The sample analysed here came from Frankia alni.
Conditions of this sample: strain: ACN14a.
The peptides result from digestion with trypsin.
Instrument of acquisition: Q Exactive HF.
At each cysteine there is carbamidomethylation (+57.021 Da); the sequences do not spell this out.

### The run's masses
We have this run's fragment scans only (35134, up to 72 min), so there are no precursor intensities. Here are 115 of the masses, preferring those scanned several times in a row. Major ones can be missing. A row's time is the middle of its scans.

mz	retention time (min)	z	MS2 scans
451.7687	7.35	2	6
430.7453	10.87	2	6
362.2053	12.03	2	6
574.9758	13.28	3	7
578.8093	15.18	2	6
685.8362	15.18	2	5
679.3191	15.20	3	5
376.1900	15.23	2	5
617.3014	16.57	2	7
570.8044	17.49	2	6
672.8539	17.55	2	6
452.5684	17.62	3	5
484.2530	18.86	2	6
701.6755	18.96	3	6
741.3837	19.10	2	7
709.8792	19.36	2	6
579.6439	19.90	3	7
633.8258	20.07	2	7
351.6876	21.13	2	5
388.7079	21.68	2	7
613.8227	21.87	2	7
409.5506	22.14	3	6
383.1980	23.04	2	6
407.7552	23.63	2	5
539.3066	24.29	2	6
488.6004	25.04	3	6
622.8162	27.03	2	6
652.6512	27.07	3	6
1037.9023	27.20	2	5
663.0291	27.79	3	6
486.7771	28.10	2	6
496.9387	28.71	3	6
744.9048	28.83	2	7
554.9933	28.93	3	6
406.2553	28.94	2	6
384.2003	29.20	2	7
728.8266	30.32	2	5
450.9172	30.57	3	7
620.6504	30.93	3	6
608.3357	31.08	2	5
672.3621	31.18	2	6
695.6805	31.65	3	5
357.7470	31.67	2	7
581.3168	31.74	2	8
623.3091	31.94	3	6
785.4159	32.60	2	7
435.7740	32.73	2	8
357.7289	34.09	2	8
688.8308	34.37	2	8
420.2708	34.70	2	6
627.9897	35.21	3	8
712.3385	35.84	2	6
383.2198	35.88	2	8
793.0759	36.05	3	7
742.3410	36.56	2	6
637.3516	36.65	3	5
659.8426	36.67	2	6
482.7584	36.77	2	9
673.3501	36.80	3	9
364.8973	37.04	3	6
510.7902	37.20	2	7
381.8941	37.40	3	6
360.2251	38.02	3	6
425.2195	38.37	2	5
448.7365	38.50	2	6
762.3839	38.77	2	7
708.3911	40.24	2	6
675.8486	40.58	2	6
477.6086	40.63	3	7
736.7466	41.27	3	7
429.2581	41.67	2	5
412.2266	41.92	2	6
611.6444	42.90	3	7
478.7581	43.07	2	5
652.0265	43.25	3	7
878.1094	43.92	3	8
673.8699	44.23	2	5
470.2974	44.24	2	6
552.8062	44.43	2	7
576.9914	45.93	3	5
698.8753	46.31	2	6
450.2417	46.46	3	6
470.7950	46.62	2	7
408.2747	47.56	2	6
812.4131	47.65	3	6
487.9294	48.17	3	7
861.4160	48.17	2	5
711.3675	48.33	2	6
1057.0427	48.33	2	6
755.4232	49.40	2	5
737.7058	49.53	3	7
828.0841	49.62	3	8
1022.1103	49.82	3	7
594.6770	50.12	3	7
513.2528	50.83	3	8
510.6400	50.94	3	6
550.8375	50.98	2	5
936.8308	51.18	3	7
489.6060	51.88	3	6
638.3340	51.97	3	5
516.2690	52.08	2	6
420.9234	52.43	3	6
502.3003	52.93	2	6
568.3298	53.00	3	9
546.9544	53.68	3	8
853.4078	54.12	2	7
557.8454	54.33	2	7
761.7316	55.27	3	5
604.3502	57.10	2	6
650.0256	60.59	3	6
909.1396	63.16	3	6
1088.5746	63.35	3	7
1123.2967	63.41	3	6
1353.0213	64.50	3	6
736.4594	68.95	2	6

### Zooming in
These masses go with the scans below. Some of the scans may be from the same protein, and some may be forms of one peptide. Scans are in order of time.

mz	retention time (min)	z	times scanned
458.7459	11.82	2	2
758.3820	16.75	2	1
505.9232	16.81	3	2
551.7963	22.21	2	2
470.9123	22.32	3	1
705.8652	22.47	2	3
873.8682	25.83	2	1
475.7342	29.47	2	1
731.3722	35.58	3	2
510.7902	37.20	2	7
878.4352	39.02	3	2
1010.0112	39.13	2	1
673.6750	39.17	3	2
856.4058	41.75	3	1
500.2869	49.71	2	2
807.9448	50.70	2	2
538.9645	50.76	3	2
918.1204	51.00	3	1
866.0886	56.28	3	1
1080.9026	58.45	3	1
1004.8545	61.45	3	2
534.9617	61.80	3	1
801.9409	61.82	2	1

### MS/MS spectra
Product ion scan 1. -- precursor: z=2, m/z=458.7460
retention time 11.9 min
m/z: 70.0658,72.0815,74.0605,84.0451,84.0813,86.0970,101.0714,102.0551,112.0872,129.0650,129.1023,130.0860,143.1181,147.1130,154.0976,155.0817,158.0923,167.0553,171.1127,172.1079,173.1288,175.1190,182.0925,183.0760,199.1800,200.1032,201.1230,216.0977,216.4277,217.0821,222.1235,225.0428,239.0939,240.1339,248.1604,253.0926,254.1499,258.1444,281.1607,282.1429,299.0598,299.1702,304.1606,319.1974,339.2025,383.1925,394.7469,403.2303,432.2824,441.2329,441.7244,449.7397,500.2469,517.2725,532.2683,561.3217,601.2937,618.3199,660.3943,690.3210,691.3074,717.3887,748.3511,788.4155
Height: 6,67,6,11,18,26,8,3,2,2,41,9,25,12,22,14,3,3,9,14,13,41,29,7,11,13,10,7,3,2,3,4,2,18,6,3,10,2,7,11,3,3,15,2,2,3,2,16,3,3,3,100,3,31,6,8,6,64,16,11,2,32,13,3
Top candidate: QAVTNVER 99%
Protein: Chaperone protein DnaK (dnaK, Q0RBC4)
Matched peaks: [(72.0815, "Imm-V"), (74.0605, "Imm-T"), (84.0451, "Imm-E-H2O"), (101.0714, "a1"), (102.0551, "Imm-E"), (112.0872, "Imm-R-NH3"), (143.1181, "AV-CO internal"), (158.0923, "y1-NH3"), (171.1127, "AV internal"), (172.1079, "a2"), (173.1288, "VT-CO internal"), (175.1190, "y1"), (182.0925, "b2-H2O"), (183.0760, "b2-NH3"), (200.1032, "b2"), (201.1230, "VT internal"), (216.0977, "TN internal"), (281.1607, "b3-H2O"), (282.1429, "b3-NH3"), (299.1702, "b3"), (304.1606, "y2"), (383.1925, "b4-NH3"), (403.2303, "y3"), (449.7397, "parent-H2O(2+)"), (500.2469, "y4-NH3"), (517.2725, "y4"), (601.2937, "y5-NH3"), (618.3199, "y5"), (717.3887, "y6")]

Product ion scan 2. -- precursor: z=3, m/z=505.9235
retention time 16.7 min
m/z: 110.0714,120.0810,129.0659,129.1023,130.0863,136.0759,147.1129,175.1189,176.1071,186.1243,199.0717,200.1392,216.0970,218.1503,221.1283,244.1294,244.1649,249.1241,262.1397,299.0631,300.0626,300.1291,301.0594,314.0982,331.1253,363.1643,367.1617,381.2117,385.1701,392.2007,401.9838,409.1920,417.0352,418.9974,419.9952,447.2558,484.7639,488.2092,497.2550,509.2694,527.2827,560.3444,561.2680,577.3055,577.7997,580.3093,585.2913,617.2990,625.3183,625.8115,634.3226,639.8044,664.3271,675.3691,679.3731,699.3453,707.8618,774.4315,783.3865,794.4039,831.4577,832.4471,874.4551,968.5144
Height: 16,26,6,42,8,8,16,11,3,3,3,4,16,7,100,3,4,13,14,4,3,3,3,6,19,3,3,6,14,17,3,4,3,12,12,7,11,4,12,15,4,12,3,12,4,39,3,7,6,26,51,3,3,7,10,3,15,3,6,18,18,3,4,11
Top candidate: TFNGQHGVDLGKDK 99%
Protein: Chaperone protein DnaK (dnaK, Q0RBC4)
Matched peaks: [(110.0714, "Imm-H"), (120.0810, "Imm-F"), (129.1023, "y1-H2O"), (130.0863, "y1-NH3"), (147.1129, "y1"), (186.1243, "GK internal"), (221.1283, "a2"), (244.1294, "y2-H2O"), (249.1241, "b2"), (262.1397, "y2"), (300.1291, "NGQ internal"), (363.1643, "b3"), (447.2558, "y4"), (484.7639, "y9(2+)"), (560.3444, "y5"), (577.3055, "y11(2+)"), (625.3183, "y12-H2O(2+)"), (625.8115, "y12-NH3(2+)"), (634.3226, "y12(2+)"), (675.3691, "y6"), (699.3453, "y13-NH3(2+)"), (707.8618, "y13(2+)"), (774.4315, "y7"), (831.4577, "y8"), (968.5144, "y9")]

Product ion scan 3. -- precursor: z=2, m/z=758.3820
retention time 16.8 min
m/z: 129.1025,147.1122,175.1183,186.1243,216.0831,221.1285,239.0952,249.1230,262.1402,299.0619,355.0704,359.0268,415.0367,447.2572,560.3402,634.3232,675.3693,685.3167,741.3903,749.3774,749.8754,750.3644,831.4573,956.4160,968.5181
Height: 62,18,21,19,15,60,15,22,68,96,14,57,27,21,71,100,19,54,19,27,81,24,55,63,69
Same neutral mass as scan 2, in a different charge state and at about the same time. Recurring here: that scan's y1, y2, y4, y5, y6, y8, y9 and y12(2+).
Top candidate: TFNGQHGVDLGKDK 99%
Protein: Chaperone protein DnaK (dnaK, Q0RBC4)
Matched peaks: [(129.1025, "y1-H2O"), (147.1122, "y1"), (186.1243, "GK internal"), (221.1285, "a2"), (249.1230, "b2"), (262.1402, "y2"), (447.2572, "y4"), (560.3402, "y5"), (634.3232, "y12(2+)"), (675.3693, "y6"), (749.3774, "parent-H2O(2+)"), (749.8754, "parent-NH3(2+)"), (831.4573, "y8"), (956.4160, "b9"), (968.5181, "y9")]

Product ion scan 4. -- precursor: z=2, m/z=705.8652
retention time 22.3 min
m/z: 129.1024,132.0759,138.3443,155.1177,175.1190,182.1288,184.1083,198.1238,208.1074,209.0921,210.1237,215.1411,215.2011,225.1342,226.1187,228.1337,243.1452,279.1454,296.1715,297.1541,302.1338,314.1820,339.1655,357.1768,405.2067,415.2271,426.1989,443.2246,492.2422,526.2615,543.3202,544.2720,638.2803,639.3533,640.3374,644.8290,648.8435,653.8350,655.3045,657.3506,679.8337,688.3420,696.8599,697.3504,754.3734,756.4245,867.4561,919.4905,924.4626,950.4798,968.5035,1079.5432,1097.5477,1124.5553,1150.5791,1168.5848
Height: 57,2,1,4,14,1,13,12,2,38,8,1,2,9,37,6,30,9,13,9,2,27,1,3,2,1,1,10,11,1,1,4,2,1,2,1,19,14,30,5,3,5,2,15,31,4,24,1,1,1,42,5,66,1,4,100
Top candidate: NKAETLVYSTER 99%
Protein: Chaperone protein DnaK (dnaK, Q0RBC4)
Matched peaks: [(175.1190, "y1"), (215.1411, "TL internal"), (225.1342, "b2-H2O"), (226.1187, "b2-NH3"), (243.1452, "b2"), (296.1715, "b3-H2O"), (297.1541, "b3-NH3"), (302.1338, "AET internal"), (314.1820, "b3"), (405.2067, "y3"), (415.2271, "a4"), (426.1989, "b4-NH3"), (443.2246, "b4"), (492.2422, "y4"), (526.2615, "b5-H2O"), (544.2720, "b5"), (638.2803, "y5-NH3"), (648.8435, "y11(2+)"), (655.3045, "y5"), (657.3506, "b6"), (696.8599, "parent-H2O(2+)"), (697.3504, "parent-NH3(2+)"), (754.3734, "y6"), (756.4245, "b7"), (867.4561, "y7"), (919.4905, "b8"), (968.5035, "y8"), (1079.5432, "y9-H2O"), (1097.5477, "y9"), (1150.5791, "y10-H2O"), (1168.5848, "y10")]

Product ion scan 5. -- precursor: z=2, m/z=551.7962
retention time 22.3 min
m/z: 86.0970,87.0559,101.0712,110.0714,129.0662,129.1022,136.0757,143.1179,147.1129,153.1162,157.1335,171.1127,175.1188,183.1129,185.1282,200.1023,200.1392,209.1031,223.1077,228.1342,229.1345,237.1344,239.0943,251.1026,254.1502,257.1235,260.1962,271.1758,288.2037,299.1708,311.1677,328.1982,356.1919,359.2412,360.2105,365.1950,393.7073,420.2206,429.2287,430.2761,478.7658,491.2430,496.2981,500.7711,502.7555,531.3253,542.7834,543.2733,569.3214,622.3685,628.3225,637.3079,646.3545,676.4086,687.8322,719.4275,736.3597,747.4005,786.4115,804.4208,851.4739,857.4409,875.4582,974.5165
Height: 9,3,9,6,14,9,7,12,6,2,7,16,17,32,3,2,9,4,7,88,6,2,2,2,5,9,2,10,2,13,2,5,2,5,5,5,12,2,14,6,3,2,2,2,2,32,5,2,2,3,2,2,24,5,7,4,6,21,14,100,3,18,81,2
Top candidate: GAVAGTDTAAIR 99%
Protein: Chaperone protein DnaK (dnaK, Q0RBC4)
Matched peaks: [(86.0970, "Imm-L/I"), (101.0712, "a2"), (129.0662, "b2"), (143.1179, "AV-CO internal"), (157.1335, "AI-CO internal"), (171.1127, "AV internal"), (175.1188, "y1"), (185.1282, "AI internal"), (200.1392, "a3"), (228.1342, "b3"), (271.1758, "y2-NH3"), (288.2037, "y2"), (299.1708, "b4"), (328.1982, "a5"), (356.1919, "b5"), (359.2412, "y3"), (365.1950, "y7-H2O(2+)"), (393.7073, "y8-H2O(2+)"), (429.2287, "y9-H2O(2+)"), (430.2761, "y4"), (478.7658, "y10-H2O(2+)"), (531.3253, "y5"), (542.7834, "parent-H2O(2+)"), (646.3545, "y6"), (747.4005, "y7"), (786.4115, "y8-H2O"), (804.4208, "y8"), (857.4409, "y9-H2O"), (875.4582, "y9"), (974.5165, "y10")]

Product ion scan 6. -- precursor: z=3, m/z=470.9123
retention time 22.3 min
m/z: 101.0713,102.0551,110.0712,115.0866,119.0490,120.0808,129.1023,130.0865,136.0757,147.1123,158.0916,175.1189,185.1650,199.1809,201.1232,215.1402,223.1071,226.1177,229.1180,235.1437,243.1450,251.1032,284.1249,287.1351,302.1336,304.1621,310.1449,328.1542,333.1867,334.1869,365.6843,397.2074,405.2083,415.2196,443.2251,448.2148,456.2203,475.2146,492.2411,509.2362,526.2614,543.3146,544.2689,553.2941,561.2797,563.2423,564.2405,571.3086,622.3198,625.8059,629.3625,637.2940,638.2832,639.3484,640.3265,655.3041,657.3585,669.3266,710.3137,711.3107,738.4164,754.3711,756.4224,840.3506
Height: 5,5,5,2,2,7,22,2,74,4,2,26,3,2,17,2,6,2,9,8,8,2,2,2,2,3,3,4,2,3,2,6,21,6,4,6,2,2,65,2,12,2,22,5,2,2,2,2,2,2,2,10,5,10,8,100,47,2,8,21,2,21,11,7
Same neutral mass as scan 4, in a different charge state and at about the same time. The peaks in common include scan 4's b5, b6, b7, y1, y3, y4, y5 and y6.
Top candidate: NKAETLVYSTER 98%
Protein: Chaperone protein DnaK (dnaK, Q0RBC4)
Matched peaks: [(102.0551, "Imm-E"), (136.0757, "Imm-Y"), (158.0916, "y1-NH3"), (175.1189, "y1"), (215.1402, "TL internal"), (223.1071, "YS-CO internal"), (226.1177, "b2-NH3"), (243.1450, "b2"), (251.1032, "YS internal"), (284.1249, "AET-H2O internal"), (287.1351, "y2-NH3"), (302.1336, "AET internal"), (304.1621, "y2"), (328.1542, "y5(2+)"), (405.2083, "y3"), (415.2196, "AETL internal"), (443.2251, "b4"), (475.2146, "y4-NH3"), (492.2411, "y4"), (526.2614, "b5-H2O"), (544.2689, "b5"), (629.3625, "a6"), (637.2940, "y5-H2O"), (638.2832, "y5-NH3"), (639.3484, "b6-H2O"), (640.3265, "b6-NH3"), (655.3041, "y5"), (657.3585, "b6"), (738.4164, "b7-H2O"), (754.3711, "y6"), (756.4224, "b7")]

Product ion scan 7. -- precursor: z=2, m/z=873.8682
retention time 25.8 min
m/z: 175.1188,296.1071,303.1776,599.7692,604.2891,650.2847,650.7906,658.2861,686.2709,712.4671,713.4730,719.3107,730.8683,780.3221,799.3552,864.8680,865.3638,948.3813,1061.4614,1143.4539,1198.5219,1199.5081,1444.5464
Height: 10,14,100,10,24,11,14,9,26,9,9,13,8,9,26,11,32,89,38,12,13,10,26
Top candidate: STSGDTHLGGDDWDQR 99%
Protein: Chaperone protein DnaK (dnaK, Q0RBC4)
Matched peaks: [(175.1188, "y1"), (303.1776, "y2"), (599.7692, "y10(2+)"), (604.2891, "y4"), (650.2847, "y11(2+)"), (650.7906, "y11(2+) M+1"), (686.2709, "b7"), (719.3107, "y5"), (799.3552, "b8"), (864.8680, "parent-H2O(2+)"), (865.3638, "parent-NH3(2+)"), (948.3813, "y8"), (1061.4614, "y9"), (1143.4539, "b12"), (1198.5219, "y10"), (1444.5464, "b14")]

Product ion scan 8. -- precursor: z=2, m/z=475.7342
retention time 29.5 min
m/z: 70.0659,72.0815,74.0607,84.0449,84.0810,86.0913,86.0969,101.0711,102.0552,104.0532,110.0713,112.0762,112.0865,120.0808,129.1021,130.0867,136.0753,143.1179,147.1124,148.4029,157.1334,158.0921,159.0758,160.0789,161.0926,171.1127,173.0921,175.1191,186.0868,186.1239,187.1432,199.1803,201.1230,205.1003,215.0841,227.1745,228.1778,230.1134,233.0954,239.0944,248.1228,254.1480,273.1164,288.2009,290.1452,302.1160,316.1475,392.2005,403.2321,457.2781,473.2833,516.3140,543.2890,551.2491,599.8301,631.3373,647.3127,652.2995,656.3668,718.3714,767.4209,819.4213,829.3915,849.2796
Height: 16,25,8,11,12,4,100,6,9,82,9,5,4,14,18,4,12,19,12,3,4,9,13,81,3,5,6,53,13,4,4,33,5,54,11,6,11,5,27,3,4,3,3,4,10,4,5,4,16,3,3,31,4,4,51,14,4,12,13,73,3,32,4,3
Top candidate: MTSDLIDR 99%
Protein: Chaperone protein DnaK (dnaK, Q0RBC4)
Matched peaks: [(74.0607, "Imm-T"), (86.0969, "Imm-L/I"), (104.0532, "Imm-M"), (112.0865, "Imm-R-NH3"), (158.0921, "y1-NH3"), (175.1191, "y1"), (199.1803, "LI-CO internal"), (205.1003, "a2"), (215.0841, "b2-H2O"), (227.1745, "LI internal"), (233.0954, "b2"), (273.1164, "y2-NH3"), (290.1452, "y2"), (302.1160, "b3-H2O"), (316.1475, "SDL internal"), (403.2321, "y3"), (516.3140, "y4"), (631.3373, "y5"), (718.3714, "y6"), (819.4213, "y7")]

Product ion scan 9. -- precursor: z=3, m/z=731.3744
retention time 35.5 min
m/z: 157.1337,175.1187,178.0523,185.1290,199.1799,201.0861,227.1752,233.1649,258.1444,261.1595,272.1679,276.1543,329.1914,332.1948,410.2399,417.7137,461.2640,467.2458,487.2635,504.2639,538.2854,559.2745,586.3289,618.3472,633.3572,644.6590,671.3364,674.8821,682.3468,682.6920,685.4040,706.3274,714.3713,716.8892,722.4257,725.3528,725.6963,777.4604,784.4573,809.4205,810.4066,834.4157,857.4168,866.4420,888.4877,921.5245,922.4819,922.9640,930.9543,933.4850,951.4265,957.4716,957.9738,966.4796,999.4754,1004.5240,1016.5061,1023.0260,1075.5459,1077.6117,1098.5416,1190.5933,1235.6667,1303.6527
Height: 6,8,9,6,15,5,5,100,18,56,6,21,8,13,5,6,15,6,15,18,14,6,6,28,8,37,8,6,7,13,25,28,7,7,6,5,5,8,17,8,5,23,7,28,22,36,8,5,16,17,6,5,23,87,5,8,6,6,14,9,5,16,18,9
Top candidate: FLAENGEKIDAAVKSDVEEK 99%
Protein: Chaperone protein DnaK (dnaK, Q0RBC4)
Matched peaks: [(157.1337, "LA-CO internal"), (185.1290, "LA internal"), (201.0861, "AE internal"), (233.1649, "a2"), (258.1444, "y2-H2O"), (261.1595, "b2"), (276.1543, "y2"), (332.1948, "b3"), (417.7137, "y7(2+)"), (467.2458, "y8(2+)"), (504.2639, "y4"), (538.2854, "y10(2+)"), (559.2745, "b10(2+)"), (644.6590, "y18(3+)"), (671.3364, "b13-NH3(2+)"), (682.3468, "y19(3+)"), (706.3274, "y6"), (725.6963, "parent-NH3(3+)"), (809.4205, "y15(2+)"), (834.4157, "y7"), (866.4420, "y16(2+)"), (930.9543, "y17(2+)"), (933.4850, "y8"), (957.4716, "y18-H2O(2+)"), (957.9738, "y18-NH3(2+)"), (966.4796, "y18(2+)"), (1004.5240, "y9"), (1023.0260, "y19(2+)"), (1075.5459, "y10"), (1190.5933, "y11"), (1303.6527, "y12")]

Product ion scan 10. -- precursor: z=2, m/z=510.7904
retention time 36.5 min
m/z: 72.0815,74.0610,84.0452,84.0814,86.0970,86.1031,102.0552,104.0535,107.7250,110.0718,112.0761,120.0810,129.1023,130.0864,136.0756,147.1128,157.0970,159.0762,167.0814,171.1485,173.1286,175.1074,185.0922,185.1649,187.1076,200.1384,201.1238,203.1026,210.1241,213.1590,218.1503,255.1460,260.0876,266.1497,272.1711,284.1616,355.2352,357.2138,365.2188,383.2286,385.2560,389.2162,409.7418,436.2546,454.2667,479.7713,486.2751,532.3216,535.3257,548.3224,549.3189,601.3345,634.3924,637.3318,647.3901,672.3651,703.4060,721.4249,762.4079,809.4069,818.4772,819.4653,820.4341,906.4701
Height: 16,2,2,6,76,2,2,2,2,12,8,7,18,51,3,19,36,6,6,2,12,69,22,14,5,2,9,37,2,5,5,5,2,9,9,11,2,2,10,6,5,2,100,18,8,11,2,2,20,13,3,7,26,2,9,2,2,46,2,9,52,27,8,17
Top candidate: TTPSVVAFAK 99%
Protein: Chaperone protein DnaK (dnaK, Q0RBC4)
Matched peaks: [(72.0815, "Imm-V"), (74.0610, "a1"), (84.0814, "Imm-K-NH3"), (120.0810, "Imm-F"), (129.1023, "y1-H2O"), (130.0864, "y1-NH3"), (147.1128, "y1"), (175.1074, "a2"), (185.0922, "b2-H2O"), (187.1076, "SV internal"), (200.1384, "y2-H2O"), (201.1238, "y2-NH3"), (203.1026, "b2"), (218.1503, "y2"), (266.1497, "PSV-H2O internal"), (284.1616, "PSV internal"), (357.2138, "SVVA internal"), (365.2188, "y3"), (383.2286, "PSVV internal"), (389.2162, "VAFA internal"), (409.7418, "y8(2+)"), (436.2546, "y4"), (454.2667, "PSVVA internal"), (535.3257, "y5"), (601.3345, "PSVVAF internal"), (634.3924, "y6"), (721.4249, "y7"), (818.4772, "y8")]
Probably mixed in: ISGDVYIPR [z=2] - y2 272.1711, y3 385.2560, y4 548.3224, y5 647.3901, y8 906.4701

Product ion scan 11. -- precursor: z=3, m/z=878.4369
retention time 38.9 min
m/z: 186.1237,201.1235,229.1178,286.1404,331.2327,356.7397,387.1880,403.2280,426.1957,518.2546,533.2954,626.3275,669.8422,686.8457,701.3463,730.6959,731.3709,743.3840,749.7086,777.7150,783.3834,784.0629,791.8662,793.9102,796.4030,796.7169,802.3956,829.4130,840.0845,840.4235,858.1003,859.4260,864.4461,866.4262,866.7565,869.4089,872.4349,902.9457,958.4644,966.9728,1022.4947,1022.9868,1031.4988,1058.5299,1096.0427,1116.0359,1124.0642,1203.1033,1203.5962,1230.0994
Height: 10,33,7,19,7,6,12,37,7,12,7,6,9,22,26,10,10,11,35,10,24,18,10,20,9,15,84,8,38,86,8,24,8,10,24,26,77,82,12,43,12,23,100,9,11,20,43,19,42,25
Top candidate: DLGTGKEQSMTITGGSALPRDDIDR 99%
Protein: Chaperone protein DnaK (dnaK, Q0RBC4)
Matched peaks: [(186.1237, "GK internal"), (201.1235, "a2"), (229.1178, "b2"), (286.1404, "b3"), (387.1880, "b4"), (403.2280, "y3"), (426.1957, "b5-H2O"), (518.2546, "y4"), (686.8457, "y13(2+)"), (701.3463, "b7"), (743.3840, "y14(2+)"), (793.9102, "y15(2+)"), (802.3956, "y23(3+)"), (829.4130, "b8"), (859.4260, "y16(2+)"), (869.4089, "y7-NH3"), (872.4349, "parent-H2O(3+)"), (902.9457, "y17(2+)"), (958.4644, "y18-NH3(2+)"), (966.9728, "y18(2+)"), (1022.4947, "y19-H2O(2+)"), (1022.9868, "y19-NH3(2+)"), (1031.4988, "y19(2+)"), (1058.5299, "b21(2+)"), (1116.0359, "b22(2+)"), (1124.0642, "y21(2+)"), (1203.1033, "y23(2+)"), (1203.5962, "y23(2+) M+1"), (1230.0994, "b24(2+)")]

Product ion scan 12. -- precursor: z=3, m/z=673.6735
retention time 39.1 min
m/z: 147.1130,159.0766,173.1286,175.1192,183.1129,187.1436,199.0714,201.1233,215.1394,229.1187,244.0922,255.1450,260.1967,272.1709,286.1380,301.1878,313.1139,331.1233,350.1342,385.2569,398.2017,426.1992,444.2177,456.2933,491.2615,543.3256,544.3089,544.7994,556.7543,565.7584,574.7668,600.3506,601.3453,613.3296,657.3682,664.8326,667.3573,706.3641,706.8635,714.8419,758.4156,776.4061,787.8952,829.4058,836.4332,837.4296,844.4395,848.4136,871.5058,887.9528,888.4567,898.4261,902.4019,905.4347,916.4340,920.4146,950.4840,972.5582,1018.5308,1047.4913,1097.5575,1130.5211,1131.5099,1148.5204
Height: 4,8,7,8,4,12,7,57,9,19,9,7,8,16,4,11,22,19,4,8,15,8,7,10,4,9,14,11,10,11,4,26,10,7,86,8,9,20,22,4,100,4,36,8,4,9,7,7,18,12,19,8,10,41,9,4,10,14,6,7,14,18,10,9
Against scan 11, the neutral mass is about 614.29 Da lighter. The peaks in common include that scan's b2, b3 and b8.
Top candidate: DLGTGKEQSMTITGGSALPR 90%
Protein: Chaperone protein DnaK (dnaK, Q0RBC4)
Matched peaks: [(159.0766, "GT internal"), (175.1192, "y1"), (187.1436, "TI-CO internal"), (201.1233, "a2"), (215.1394, "TI internal"), (229.1187, "b2"), (255.1450, "y2-NH3"), (272.1709, "y2"), (286.1380, "b3"), (385.2569, "y3"), (426.1992, "b5-H2O"), (444.2177, "b5"), (456.2933, "y4"), (543.3256, "y5"), (565.7584, "b11-H2O(2+)"), (574.7668, "b11(2+)"), (600.3506, "y6"), (657.3682, "y7"), (758.4156, "y8"), (829.4058, "b8"), (871.5058, "y9"), (898.4261, "b9-H2O"), (916.4340, "b9"), (972.5582, "y10"), (1047.4913, "b10"), (1130.5211, "b11-H2O"), (1131.5099, "b11-NH3"), (1148.5204, "b11")]

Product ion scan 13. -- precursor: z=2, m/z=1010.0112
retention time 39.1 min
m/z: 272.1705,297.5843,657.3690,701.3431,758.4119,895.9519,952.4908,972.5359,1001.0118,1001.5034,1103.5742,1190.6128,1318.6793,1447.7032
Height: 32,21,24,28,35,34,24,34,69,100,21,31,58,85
The same neutral mass as scan 12, in a different charge state and at about the same time. The peaks in common include scan 12's y2, y7, y8 and y10.
Top candidate: DLGTGKEQSMTITGGSALPR 99%
Protein: Chaperone protein DnaK (dnaK, Q0RBC4)
Matched peaks: [(272.1705, "y2"), (657.3690, "y7"), (701.3431, "b7"), (758.4119, "y8"), (895.9519, "y18(2+)"), (952.4908, "y19(2+)"), (972.5359, "y10"), (1001.0118, "parent-H2O(2+)"), (1001.5034, "parent-NH3(2+)"), (1103.5742, "y11"), (1190.6128, "y12"), (1318.6793, "y13"), (1447.7032, "y14")]

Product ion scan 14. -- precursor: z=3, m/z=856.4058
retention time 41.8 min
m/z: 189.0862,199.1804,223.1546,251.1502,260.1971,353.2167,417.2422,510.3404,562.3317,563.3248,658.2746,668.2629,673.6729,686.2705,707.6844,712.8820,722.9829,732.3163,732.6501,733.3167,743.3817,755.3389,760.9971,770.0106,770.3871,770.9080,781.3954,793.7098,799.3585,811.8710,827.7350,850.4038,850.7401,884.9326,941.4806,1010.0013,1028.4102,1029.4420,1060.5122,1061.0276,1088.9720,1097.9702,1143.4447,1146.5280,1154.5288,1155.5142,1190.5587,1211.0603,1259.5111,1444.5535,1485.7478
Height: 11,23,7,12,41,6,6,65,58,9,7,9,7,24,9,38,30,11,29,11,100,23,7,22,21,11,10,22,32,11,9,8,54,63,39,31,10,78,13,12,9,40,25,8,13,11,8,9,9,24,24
Relative to scan 7, the neutral mass is about 820.47 Da heavier. The peaks in common include that scan's b7, b8, b12 and b14. Shifted by that mass, divided by the ion's charge: that scan's y10(2+) to 1010.0013 (y17(2+) here), y11(2+) to 1060.5122 (y18(2+) here).
Top candidate: STSGDTHLGGDDWDQRITDHLIK 99%
Protein: Chaperone protein DnaK (dnaK, Q0RBC4)
Matched peaks: [(189.0862, "b2"), (223.1546, "HL-CO internal"), (251.1502, "HL internal"), (260.1971, "y2"), (510.3404, "y4"), (562.3317, "y9(2+)"), (658.2746, "a7"), (668.2629, "b7-H2O"), (686.2705, "b7"), (712.8820, "y11(2+)"), (770.3871, "y12(2+)"), (793.7098, "y21(3+)"), (799.3585, "b8"), (850.4038, "parent-H2O(3+)"), (850.7401, "parent-NH3(3+)"), (884.9326, "y15(2+)"), (941.4806, "y16(2+)"), (1010.0013, "y17(2+)"), (1028.4102, "b11"), (1029.4420, "b19(2+)"), (1060.5122, "y18(2+)"), (1088.9720, "b20-H2O(2+)"), (1097.9702, "b20(2+)"), (1143.4447, "b12"), (1154.5288, "b21(2+)"), (1211.0603, "b22(2+)"), (1444.5535, "b14")]

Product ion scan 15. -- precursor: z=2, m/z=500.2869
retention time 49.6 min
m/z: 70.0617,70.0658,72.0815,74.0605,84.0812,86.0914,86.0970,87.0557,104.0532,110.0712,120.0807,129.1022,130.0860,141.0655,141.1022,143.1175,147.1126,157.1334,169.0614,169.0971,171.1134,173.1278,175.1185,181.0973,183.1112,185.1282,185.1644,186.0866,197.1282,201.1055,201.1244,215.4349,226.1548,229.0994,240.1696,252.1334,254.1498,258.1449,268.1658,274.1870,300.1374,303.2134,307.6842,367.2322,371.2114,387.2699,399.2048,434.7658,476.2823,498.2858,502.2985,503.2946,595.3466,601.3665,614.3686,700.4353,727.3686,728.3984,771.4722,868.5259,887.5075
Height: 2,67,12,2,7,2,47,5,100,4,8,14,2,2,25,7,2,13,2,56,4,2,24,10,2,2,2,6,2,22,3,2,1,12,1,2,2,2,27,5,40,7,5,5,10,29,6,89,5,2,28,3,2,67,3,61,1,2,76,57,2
Top candidate: MPAVVDLVR 99%
Protein: Chaperone protein DnaK (dnaK, Q0RBC4)
Matched peaks: [(70.0658, "Imm-P"), (72.0815, "Imm-V"), (86.0970, "Imm-L/I"), (104.0532, "Imm-M"), (141.1022, "PA-CO internal"), (143.1175, "AV-CO internal"), (169.0971, "PA internal"), (171.1134, "AV internal"), (175.1185, "y1"), (201.1055, "a2"), (229.0994, "b2"), (268.1658, "PAV internal"), (274.1870, "y2"), (300.1374, "b3"), (367.2322, "PAVV internal"), (371.2114, "a4"), (387.2699, "y3"), (399.2048, "b4"), (434.7658, "y8(2+)"), (502.2985, "y4"), (595.3466, "PAVVDL internal"), (601.3665, "y5"), (700.4353, "y6"), (771.4722, "y7"), (868.5259, "y8")]

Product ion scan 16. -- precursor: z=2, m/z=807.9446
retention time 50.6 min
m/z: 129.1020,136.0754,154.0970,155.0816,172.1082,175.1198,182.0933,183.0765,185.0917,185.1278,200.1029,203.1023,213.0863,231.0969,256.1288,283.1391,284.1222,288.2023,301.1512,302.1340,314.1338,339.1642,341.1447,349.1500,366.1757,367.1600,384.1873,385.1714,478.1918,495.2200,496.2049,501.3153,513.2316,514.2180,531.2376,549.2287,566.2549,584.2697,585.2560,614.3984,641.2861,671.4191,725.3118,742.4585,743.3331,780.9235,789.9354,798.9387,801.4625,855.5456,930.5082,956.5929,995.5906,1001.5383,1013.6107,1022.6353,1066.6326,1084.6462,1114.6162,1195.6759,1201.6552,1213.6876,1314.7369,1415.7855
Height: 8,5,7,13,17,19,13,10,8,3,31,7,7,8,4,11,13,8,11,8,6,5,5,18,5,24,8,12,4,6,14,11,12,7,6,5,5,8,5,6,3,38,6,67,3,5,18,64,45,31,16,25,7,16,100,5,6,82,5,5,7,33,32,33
Top candidate: QATTEAGTIAGLNVLR 99%
Protein: Chaperone protein DnaK (dnaK, Q0RBC4)
Matched peaks: [(172.1082, "a2"), (175.1198, "y1"), (182.0933, "b2-H2O"), (183.0765, "b2-NH3"), (185.0917, "TT-H2O internal"), (200.1029, "b2"), (203.1023, "TT internal"), (213.0863, "TE-H2O internal"), (231.0969, "TE internal"), (283.1391, "b3-H2O"), (284.1222, "b3-NH3"), (288.2023, "y2"), (301.1512, "b3"), (302.1340, "TEA internal"), (384.1873, "b4-H2O"), (385.1714, "b4-NH3"), (501.3153, "y4"), (513.2316, "b5-H2O"), (514.2180, "b5-NH3"), (531.2376, "b5"), (584.2697, "b6-H2O"), (585.2560, "b6-NH3"), (614.3984, "y5"), (641.2861, "b7-H2O"), (671.4191, "y6"), (742.4585, "y7"), (798.9387, "parent-H2O(2+)"), (855.5456, "y8"), (956.5929, "y9"), (995.5906, "y10-H2O"), (1013.6107, "y10"), (1066.6326, "y11-H2O"), (1084.6462, "y11"), (1195.6759, "y12-H2O"), (1213.6876, "y12"), (1314.7369, "y13"), (1415.7855, "y14")]
Probably mixed in: LAETSLAEPPIGVYR [z=2] - b2 185.1278, y7 801.4625, y8 930.5082, y9 1001.5383, y11 1201.6552

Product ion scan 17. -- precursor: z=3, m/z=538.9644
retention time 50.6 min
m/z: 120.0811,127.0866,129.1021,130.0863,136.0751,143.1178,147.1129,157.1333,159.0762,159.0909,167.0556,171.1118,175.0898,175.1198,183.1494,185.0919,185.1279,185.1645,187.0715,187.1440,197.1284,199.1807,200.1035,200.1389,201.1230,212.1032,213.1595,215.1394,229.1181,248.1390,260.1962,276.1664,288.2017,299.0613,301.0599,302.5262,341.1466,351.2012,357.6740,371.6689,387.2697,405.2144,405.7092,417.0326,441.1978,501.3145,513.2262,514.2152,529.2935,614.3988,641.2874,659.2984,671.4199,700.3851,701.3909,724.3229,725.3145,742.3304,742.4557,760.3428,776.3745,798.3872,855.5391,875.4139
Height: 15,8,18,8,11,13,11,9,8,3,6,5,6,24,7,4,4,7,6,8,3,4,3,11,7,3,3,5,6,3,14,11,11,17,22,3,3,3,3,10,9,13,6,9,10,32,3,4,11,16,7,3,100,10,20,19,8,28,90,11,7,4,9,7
Same neutral mass as scan 16, in a different charge state and at about the same time. Recurring here: that scan's b2, y1, y2, y4, y5, y6, y7 and y8.
Top candidate: QATTEAGTIAGLNVLR 99%
Protein: Chaperone protein DnaK (dnaK, Q0RBC4)
Matched peaks: [(143.1178, "GL-CO internal"), (157.1333, "IA-CO internal"), (159.0762, "GT internal"), (171.1118, "GL internal"), (175.1198, "y1"), (185.1279, "IA internal"), (185.1645, "VL-CO internal"), (187.1440, "TI-CO internal"), (197.1284, "TI-H2O internal"), (200.1035, "b2"), (213.1595, "VL internal"), (215.1394, "TI internal"), (288.2017, "y2"), (387.2697, "y3"), (501.3145, "y4"), (513.2262, "b5-H2O"), (514.2152, "b5-NH3"), (614.3988, "y5"), (641.2874, "b7-H2O"), (659.2984, "b7"), (671.4199, "y6"), (742.3304, "b8-H2O"), (742.4557, "y7"), (760.3428, "b8"), (855.5391, "y8")]

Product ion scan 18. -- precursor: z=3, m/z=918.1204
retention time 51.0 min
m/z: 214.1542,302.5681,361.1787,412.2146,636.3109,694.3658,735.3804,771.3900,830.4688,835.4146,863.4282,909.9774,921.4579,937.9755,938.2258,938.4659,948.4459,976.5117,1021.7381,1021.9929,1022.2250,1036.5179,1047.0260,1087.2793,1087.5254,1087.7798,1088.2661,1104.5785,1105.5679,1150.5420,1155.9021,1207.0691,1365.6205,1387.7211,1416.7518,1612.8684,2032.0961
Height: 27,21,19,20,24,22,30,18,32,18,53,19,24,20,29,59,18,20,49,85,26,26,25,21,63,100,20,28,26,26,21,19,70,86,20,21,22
Top candidate: RSEIFTTAEDSQPSVQIQVFQGER 90%
Protein: Chaperone protein DnaK (dnaK, Q0RBC4)
Matched peaks: [(361.1787, "y3"), (412.2146, "QPSV internal"), (636.3109, "y5"), (694.3658, "y12(2+)"), (735.3804, "y6"), (835.4146, "b7"), (863.4282, "y7"), (976.5117, "y8"), (1087.5254, "y9-NH3"), (1104.5785, "y9"), (1150.5420, "b10"), (1365.6205, "b12"), (1387.7211, "y12")]

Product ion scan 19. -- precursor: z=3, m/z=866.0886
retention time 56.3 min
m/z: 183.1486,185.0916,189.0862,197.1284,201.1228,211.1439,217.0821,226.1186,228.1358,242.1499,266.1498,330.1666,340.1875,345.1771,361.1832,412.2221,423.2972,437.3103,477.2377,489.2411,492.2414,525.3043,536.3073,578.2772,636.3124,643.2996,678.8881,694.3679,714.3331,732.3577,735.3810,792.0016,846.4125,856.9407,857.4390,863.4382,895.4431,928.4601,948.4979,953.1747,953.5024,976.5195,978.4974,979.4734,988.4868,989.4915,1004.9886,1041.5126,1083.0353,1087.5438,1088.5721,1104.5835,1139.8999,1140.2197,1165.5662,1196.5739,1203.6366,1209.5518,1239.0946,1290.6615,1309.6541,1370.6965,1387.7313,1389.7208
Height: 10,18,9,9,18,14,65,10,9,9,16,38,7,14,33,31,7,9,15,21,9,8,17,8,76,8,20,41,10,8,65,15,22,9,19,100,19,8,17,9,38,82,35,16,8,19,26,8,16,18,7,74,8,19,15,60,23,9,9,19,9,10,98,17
Compared with scan 18, the neutral mass is about 156.10 Da lighter. Shared peaks include that scan's y3, y5, y6, y7, y8, y9, y12 and y12(2+).
Top candidate: SEIFTTAEDSQPSVQIQVFQGER 99%
Protein: Chaperone protein DnaK (dnaK, Q0RBC4)
Matched peaks: [(185.0916, "PS internal"), (189.0862, "a2"), (217.0821, "b2"), (226.1186, "QP internal"), (228.1358, "VQ internal"), (242.1499, "QI internal"), (330.1666, "b3"), (361.1832, "y3"), (412.2221, "QPSV internal"), (477.2377, "b4"), (489.2411, "y4"), (525.3043, "PSVQI internal"), (578.2772, "b5"), (636.3124, "y5"), (694.3679, "y12(2+)"), (732.3577, "b7-H2O"), (735.3810, "y6"), (846.4125, "y7-NH3"), (863.4382, "y7"), (976.5195, "y8"), (1087.5438, "y9-NH3"), (1104.5835, "y9"), (1203.6366, "y10"), (1290.6615, "y11"), (1370.6965, "y12-NH3"), (1387.7313, "y12")]

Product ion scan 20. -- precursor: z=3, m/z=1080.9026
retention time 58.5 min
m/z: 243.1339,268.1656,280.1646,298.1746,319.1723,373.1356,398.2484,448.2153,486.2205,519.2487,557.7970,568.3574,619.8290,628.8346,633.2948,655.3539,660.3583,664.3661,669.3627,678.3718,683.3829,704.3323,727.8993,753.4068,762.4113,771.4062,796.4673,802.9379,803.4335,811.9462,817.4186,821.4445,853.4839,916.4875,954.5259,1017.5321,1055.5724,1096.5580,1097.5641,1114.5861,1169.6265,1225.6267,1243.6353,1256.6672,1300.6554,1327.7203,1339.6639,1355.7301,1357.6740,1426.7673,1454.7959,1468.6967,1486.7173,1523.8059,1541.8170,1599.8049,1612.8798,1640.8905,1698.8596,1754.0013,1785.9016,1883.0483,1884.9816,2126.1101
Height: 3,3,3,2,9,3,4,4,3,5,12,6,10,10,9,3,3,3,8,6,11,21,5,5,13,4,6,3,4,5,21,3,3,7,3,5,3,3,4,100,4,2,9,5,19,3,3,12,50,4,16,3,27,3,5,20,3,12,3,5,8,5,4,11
Top candidate: ARAVGIDLGTTNSVVSVLEGGEPTVIANAEGSR via the M+1 peak 99%
Protein: Chaperone protein DnaK (dnaK, Q0RBC4)
Matched peaks: [(243.1339, "LE internal"), (280.1646, "PTV-H2O internal"), (298.1746, "PTV internal"), (319.1723, "y3"), (373.1356, "EGGE internal"), (398.2484, "b4"), (448.2153, "y4"), (519.2487, "y5"), (557.7970, "y11(2+)"), (568.3574, "b6"), (619.8290, "b13-H2O(2+)"), (628.8346, "b13(2+)"), (633.2948, "y6"), (669.3627, "b14-H2O(2+)"), (678.3718, "b14(2+)"), (683.3829, "b7"), (704.3323, "y7"), (727.8993, "b15(2+)"), (762.4113, "b16-H2O(2+)"), (771.4062, "b16(2+)"), (796.4673, "b8"), (811.9462, "b17-H2O(2+)"), (817.4186, "y8"), (853.4839, "b9"), (916.4875, "y9"), (954.5259, "b10"), (1017.5321, "y10"), (1055.5724, "b11"), (1097.5641, "y11-NH3"), (1114.5861, "y11"), (1169.6265, "b12"), (1225.6267, "y12-H2O"), (1243.6353, "y12"), (1256.6672, "b13"), (1300.6554, "y13"), (1339.6639, "y14-H2O"), (1355.7301, "b14"), (1357.6740, "y14"), (1454.7959, "b15"), (1468.6967, "y15-H2O"), (1486.7173, "y15"), (1523.8059, "b16-H2O"), (1541.8170, "b16"), (1599.8049, "y16"), (1640.8905, "b17"), (1698.8596, "y17"), (1754.0013, "b18"), (1785.9016, "y18"), (1883.0483, "b19"), (1884.9816, "y19"), (2126.1101, "b22")]

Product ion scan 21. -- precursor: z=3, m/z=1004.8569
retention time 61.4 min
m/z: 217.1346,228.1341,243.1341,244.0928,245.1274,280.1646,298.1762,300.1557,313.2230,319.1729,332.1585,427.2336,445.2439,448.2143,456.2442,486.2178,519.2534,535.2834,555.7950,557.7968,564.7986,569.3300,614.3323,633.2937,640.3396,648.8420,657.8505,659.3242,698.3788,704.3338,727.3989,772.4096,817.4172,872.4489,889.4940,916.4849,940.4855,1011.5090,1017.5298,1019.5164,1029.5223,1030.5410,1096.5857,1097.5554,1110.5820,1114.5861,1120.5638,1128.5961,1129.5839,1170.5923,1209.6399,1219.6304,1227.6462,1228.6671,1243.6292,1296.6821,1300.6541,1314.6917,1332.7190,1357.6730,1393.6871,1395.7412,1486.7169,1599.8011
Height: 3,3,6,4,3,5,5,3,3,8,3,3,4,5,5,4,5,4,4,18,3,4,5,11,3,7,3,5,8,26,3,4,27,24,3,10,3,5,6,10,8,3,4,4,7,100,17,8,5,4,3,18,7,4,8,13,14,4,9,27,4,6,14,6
Top candidate: AVGIDLGTTNSVVSVLEGGEPTVIANAEGSR 99%
Protein: Chaperone protein DnaK (dnaK, Q0RBC4)
Matched peaks: [(228.1341, "b3"), (243.1341, "LE internal"), (244.0928, "EGG internal"), (245.1274, "y2-NH3"), (280.1646, "PTV-H2O internal"), (298.1762, "PTV internal"), (300.1557, "LEG internal"), (319.1729, "y3"), (448.2143, "y4"), (456.2442, "b5"), (519.2534, "y5"), (557.7968, "y11(2+)"), (569.3300, "b6"), (633.2937, "y6"), (704.3338, "y7"), (727.3989, "b8"), (817.4172, "y8"), (916.4849, "y9"), (1011.5090, "b11-H2O"), (1017.5298, "y10"), (1029.5223, "b11"), (1096.5857, "y11-H2O"), (1097.5554, "y11-NH3"), (1110.5820, "b12-H2O"), (1114.5861, "y11"), (1128.5961, "b12"), (1209.6399, "b13-H2O"), (1243.6292, "y12"), (1296.6821, "b14-H2O"), (1300.6541, "y13"), (1314.6917, "b14"), (1357.6730, "y14"), (1395.7412, "b15-H2O"), (1486.7169, "y15"), (1599.8011, "y16")]

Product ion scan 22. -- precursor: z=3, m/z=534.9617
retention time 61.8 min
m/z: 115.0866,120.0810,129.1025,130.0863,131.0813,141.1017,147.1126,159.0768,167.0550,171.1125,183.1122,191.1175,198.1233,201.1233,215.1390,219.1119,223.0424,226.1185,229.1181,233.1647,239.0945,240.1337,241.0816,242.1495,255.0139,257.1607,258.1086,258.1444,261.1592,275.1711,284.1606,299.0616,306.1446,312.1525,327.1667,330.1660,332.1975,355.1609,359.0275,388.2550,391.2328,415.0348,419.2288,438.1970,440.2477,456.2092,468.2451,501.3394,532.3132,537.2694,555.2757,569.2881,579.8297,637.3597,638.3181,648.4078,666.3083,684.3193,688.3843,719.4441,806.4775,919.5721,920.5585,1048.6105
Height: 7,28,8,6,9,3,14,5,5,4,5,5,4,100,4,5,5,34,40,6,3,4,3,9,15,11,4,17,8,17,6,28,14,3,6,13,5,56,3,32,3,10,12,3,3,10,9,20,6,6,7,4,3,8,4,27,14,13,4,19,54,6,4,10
Top candidate: DLTPQEISAFILQK 99%
Protein: Chaperone protein DnaK (dnaK, Q0RBC4)
Matched peaks: [(120.0810, "Imm-F"), (129.1025, "y1-H2O"), (130.0863, "y1-NH3"), (131.0813, "SA-CO internal"), (147.1126, "y1"), (159.0768, "SA internal"), (191.1175, "AF-CO internal"), (198.1233, "PQ-CO internal"), (201.1233, "a2"), (215.1390, "LT internal"), (219.1119, "AF internal"), (226.1185, "PQ internal"), (229.1181, "b2"), (233.1647, "FI-CO internal"), (242.1495, "LQ internal"), (257.1607, "y2-H2O"), (258.1086, "QE internal"), (258.1444, "y2-NH3"), (261.1592, "FI internal"), (275.1711, "y2"), (306.1446, "SAF internal"), (312.1525, "b3-H2O"), (327.1667, "TPQ internal"), (330.1660, "b3"), (332.1975, "AFI internal"), (355.1609, "PQE internal"), (388.2550, "y3"), (419.2288, "ISAF internal"), (440.2477, "LTPQ internal"), (456.2092, "TPQE internal"), (468.2451, "PQEI internal"), (501.3394, "y4"), (537.2694, "b5-H2O"), (555.2757, "b5"), (579.8297, "y10-H2O(2+)"), (637.3597, "y11(2+)"), (648.4078, "y5"), (666.3083, "b6-H2O"), (684.3193, "b6"), (719.4441, "y6"), (806.4775, "y7"), (1048.6105, "y9")]

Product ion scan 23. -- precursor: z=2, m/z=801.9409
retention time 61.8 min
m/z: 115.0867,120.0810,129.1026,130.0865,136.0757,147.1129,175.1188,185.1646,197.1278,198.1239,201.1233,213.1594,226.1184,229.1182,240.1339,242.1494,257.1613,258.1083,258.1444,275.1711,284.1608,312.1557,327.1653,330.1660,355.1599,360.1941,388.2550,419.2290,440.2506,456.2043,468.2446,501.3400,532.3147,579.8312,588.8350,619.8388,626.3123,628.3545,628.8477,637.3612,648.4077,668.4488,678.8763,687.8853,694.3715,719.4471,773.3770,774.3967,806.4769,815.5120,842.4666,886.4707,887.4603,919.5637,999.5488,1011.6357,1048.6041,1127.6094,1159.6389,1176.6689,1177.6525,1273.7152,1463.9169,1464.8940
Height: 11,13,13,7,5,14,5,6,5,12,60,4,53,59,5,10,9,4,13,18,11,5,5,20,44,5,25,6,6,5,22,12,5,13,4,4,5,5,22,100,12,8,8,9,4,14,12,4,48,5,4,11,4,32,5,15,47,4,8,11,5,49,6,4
Same neutral mass as scan 22, in a different charge state and at about the same time. Recurring here: that scan's y2, y3, y4, y5, y6, y7, y9 and y11(2+).
Top candidate: DLTPQEISAFILQK 99%
Protein: Chaperone protein DnaK (dnaK, Q0RBC4)
Matched peaks: [(120.0810, "Imm-F"), (129.1026, "y1-H2O"), (130.0865, "y1-NH3"), (147.1129, "y1"), (198.1239, "PQ-CO internal"), (201.1233, "a2"), (226.1184, "PQ internal"), (229.1182, "b2"), (242.1494, "LQ internal"), (257.1613, "y2-H2O"), (258.1083, "QE internal"), (258.1444, "y2-NH3"), (275.1711, "y2"), (312.1557, "b3-H2O"), (327.1653, "TPQ internal"), (330.1660, "b3"), (355.1599, "PQE internal"), (388.2550, "y3"), (419.2290, "ISAF internal"), (440.2506, "LTPQ internal"), (468.2446, "PQEI internal"), (501.3400, "y4"), (579.8312, "y10-H2O(2+)"), (588.8350, "y10(2+)"), (626.3123, "PQEISA internal"), (628.3545, "y11-H2O(2+)"), (628.8477, "y11-NH3(2+)"), (637.3612, "y11(2+)"), (648.4077, "y5"), (678.8763, "y12-H2O(2+)"), (687.8853, "y12(2+)"), (719.4471, "y6"), (806.4769, "y7"), (919.5637, "y8"), (1048.6041, "y9"), (1159.6389, "y10-NH3"), (1176.6689, "y10"), (1273.7152, "y11")]

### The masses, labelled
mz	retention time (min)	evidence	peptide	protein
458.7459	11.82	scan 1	QAVTNVER	dnaK
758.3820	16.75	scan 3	TFNGQHGVDLGKDK	dnaK
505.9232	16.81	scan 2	TFNGQHGVDLGKDK	dnaK
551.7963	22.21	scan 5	GAVAGTDTAAIR	dnaK
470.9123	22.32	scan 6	NKAETLVYSTER	dnaK
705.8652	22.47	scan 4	NKAETLVYSTER	dnaK
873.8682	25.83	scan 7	STSGDTHLGGDDWDQR	dnaK
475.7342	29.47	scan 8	MTSDLIDR	dnaK
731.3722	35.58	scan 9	FLAENGEKIDAAVKSDVEEK	dnaK
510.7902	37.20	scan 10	TTPSVVAFAK	dnaK
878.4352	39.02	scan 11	DLGTGKEQSMTITGGSALPRDDIDR	dnaK
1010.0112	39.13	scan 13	DLGTGKEQSMTITGGSALPR	dnaK
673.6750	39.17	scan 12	DLGTGKEQSMTITGGSALPR	dnaK
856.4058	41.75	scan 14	STSGDTHLGGDDWDQRITDHLIK	dnaK
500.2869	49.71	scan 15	MPAVVDLVR	dnaK
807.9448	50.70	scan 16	QATTEAGTIAGLNVLR	dnaK
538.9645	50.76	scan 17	QATTEAGTIAGLNVLR	dnaK
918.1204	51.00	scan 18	RSEIFTTAEDSQPSVQIQVFQGER	dnaK
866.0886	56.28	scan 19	SEIFTTAEDSQPSVQIQVFQGER	dnaK
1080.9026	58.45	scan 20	ARAVGIDLGTTNSVVSVLEGGEPTVIANAEGSR via the M+1 peak	dnaK
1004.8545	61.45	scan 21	AVGIDLGTTNSVVSVLEGGEPTVIANAEGSR	dnaK
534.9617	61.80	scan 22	DLTPQEISAFILQK	dnaK
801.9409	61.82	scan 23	DLTPQEISAFILQK	dnaK

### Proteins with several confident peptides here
- Scans 1, 2, 3, 4, 5, 6, 7, 8, 9, 10, 11, 12, 13, 14, 15, 16, 17, 18, 19, 20, 21, 22 and 23: 18 peptides of Chaperone protein DnaK (dnaK, Q0RBC4). These scans cover residues 2-44, 57-64, 85-98, 128-143, 192-228, 280-287, 318-326, 395-418, 463-487, 510-541 and 547-558 of its 609 residues.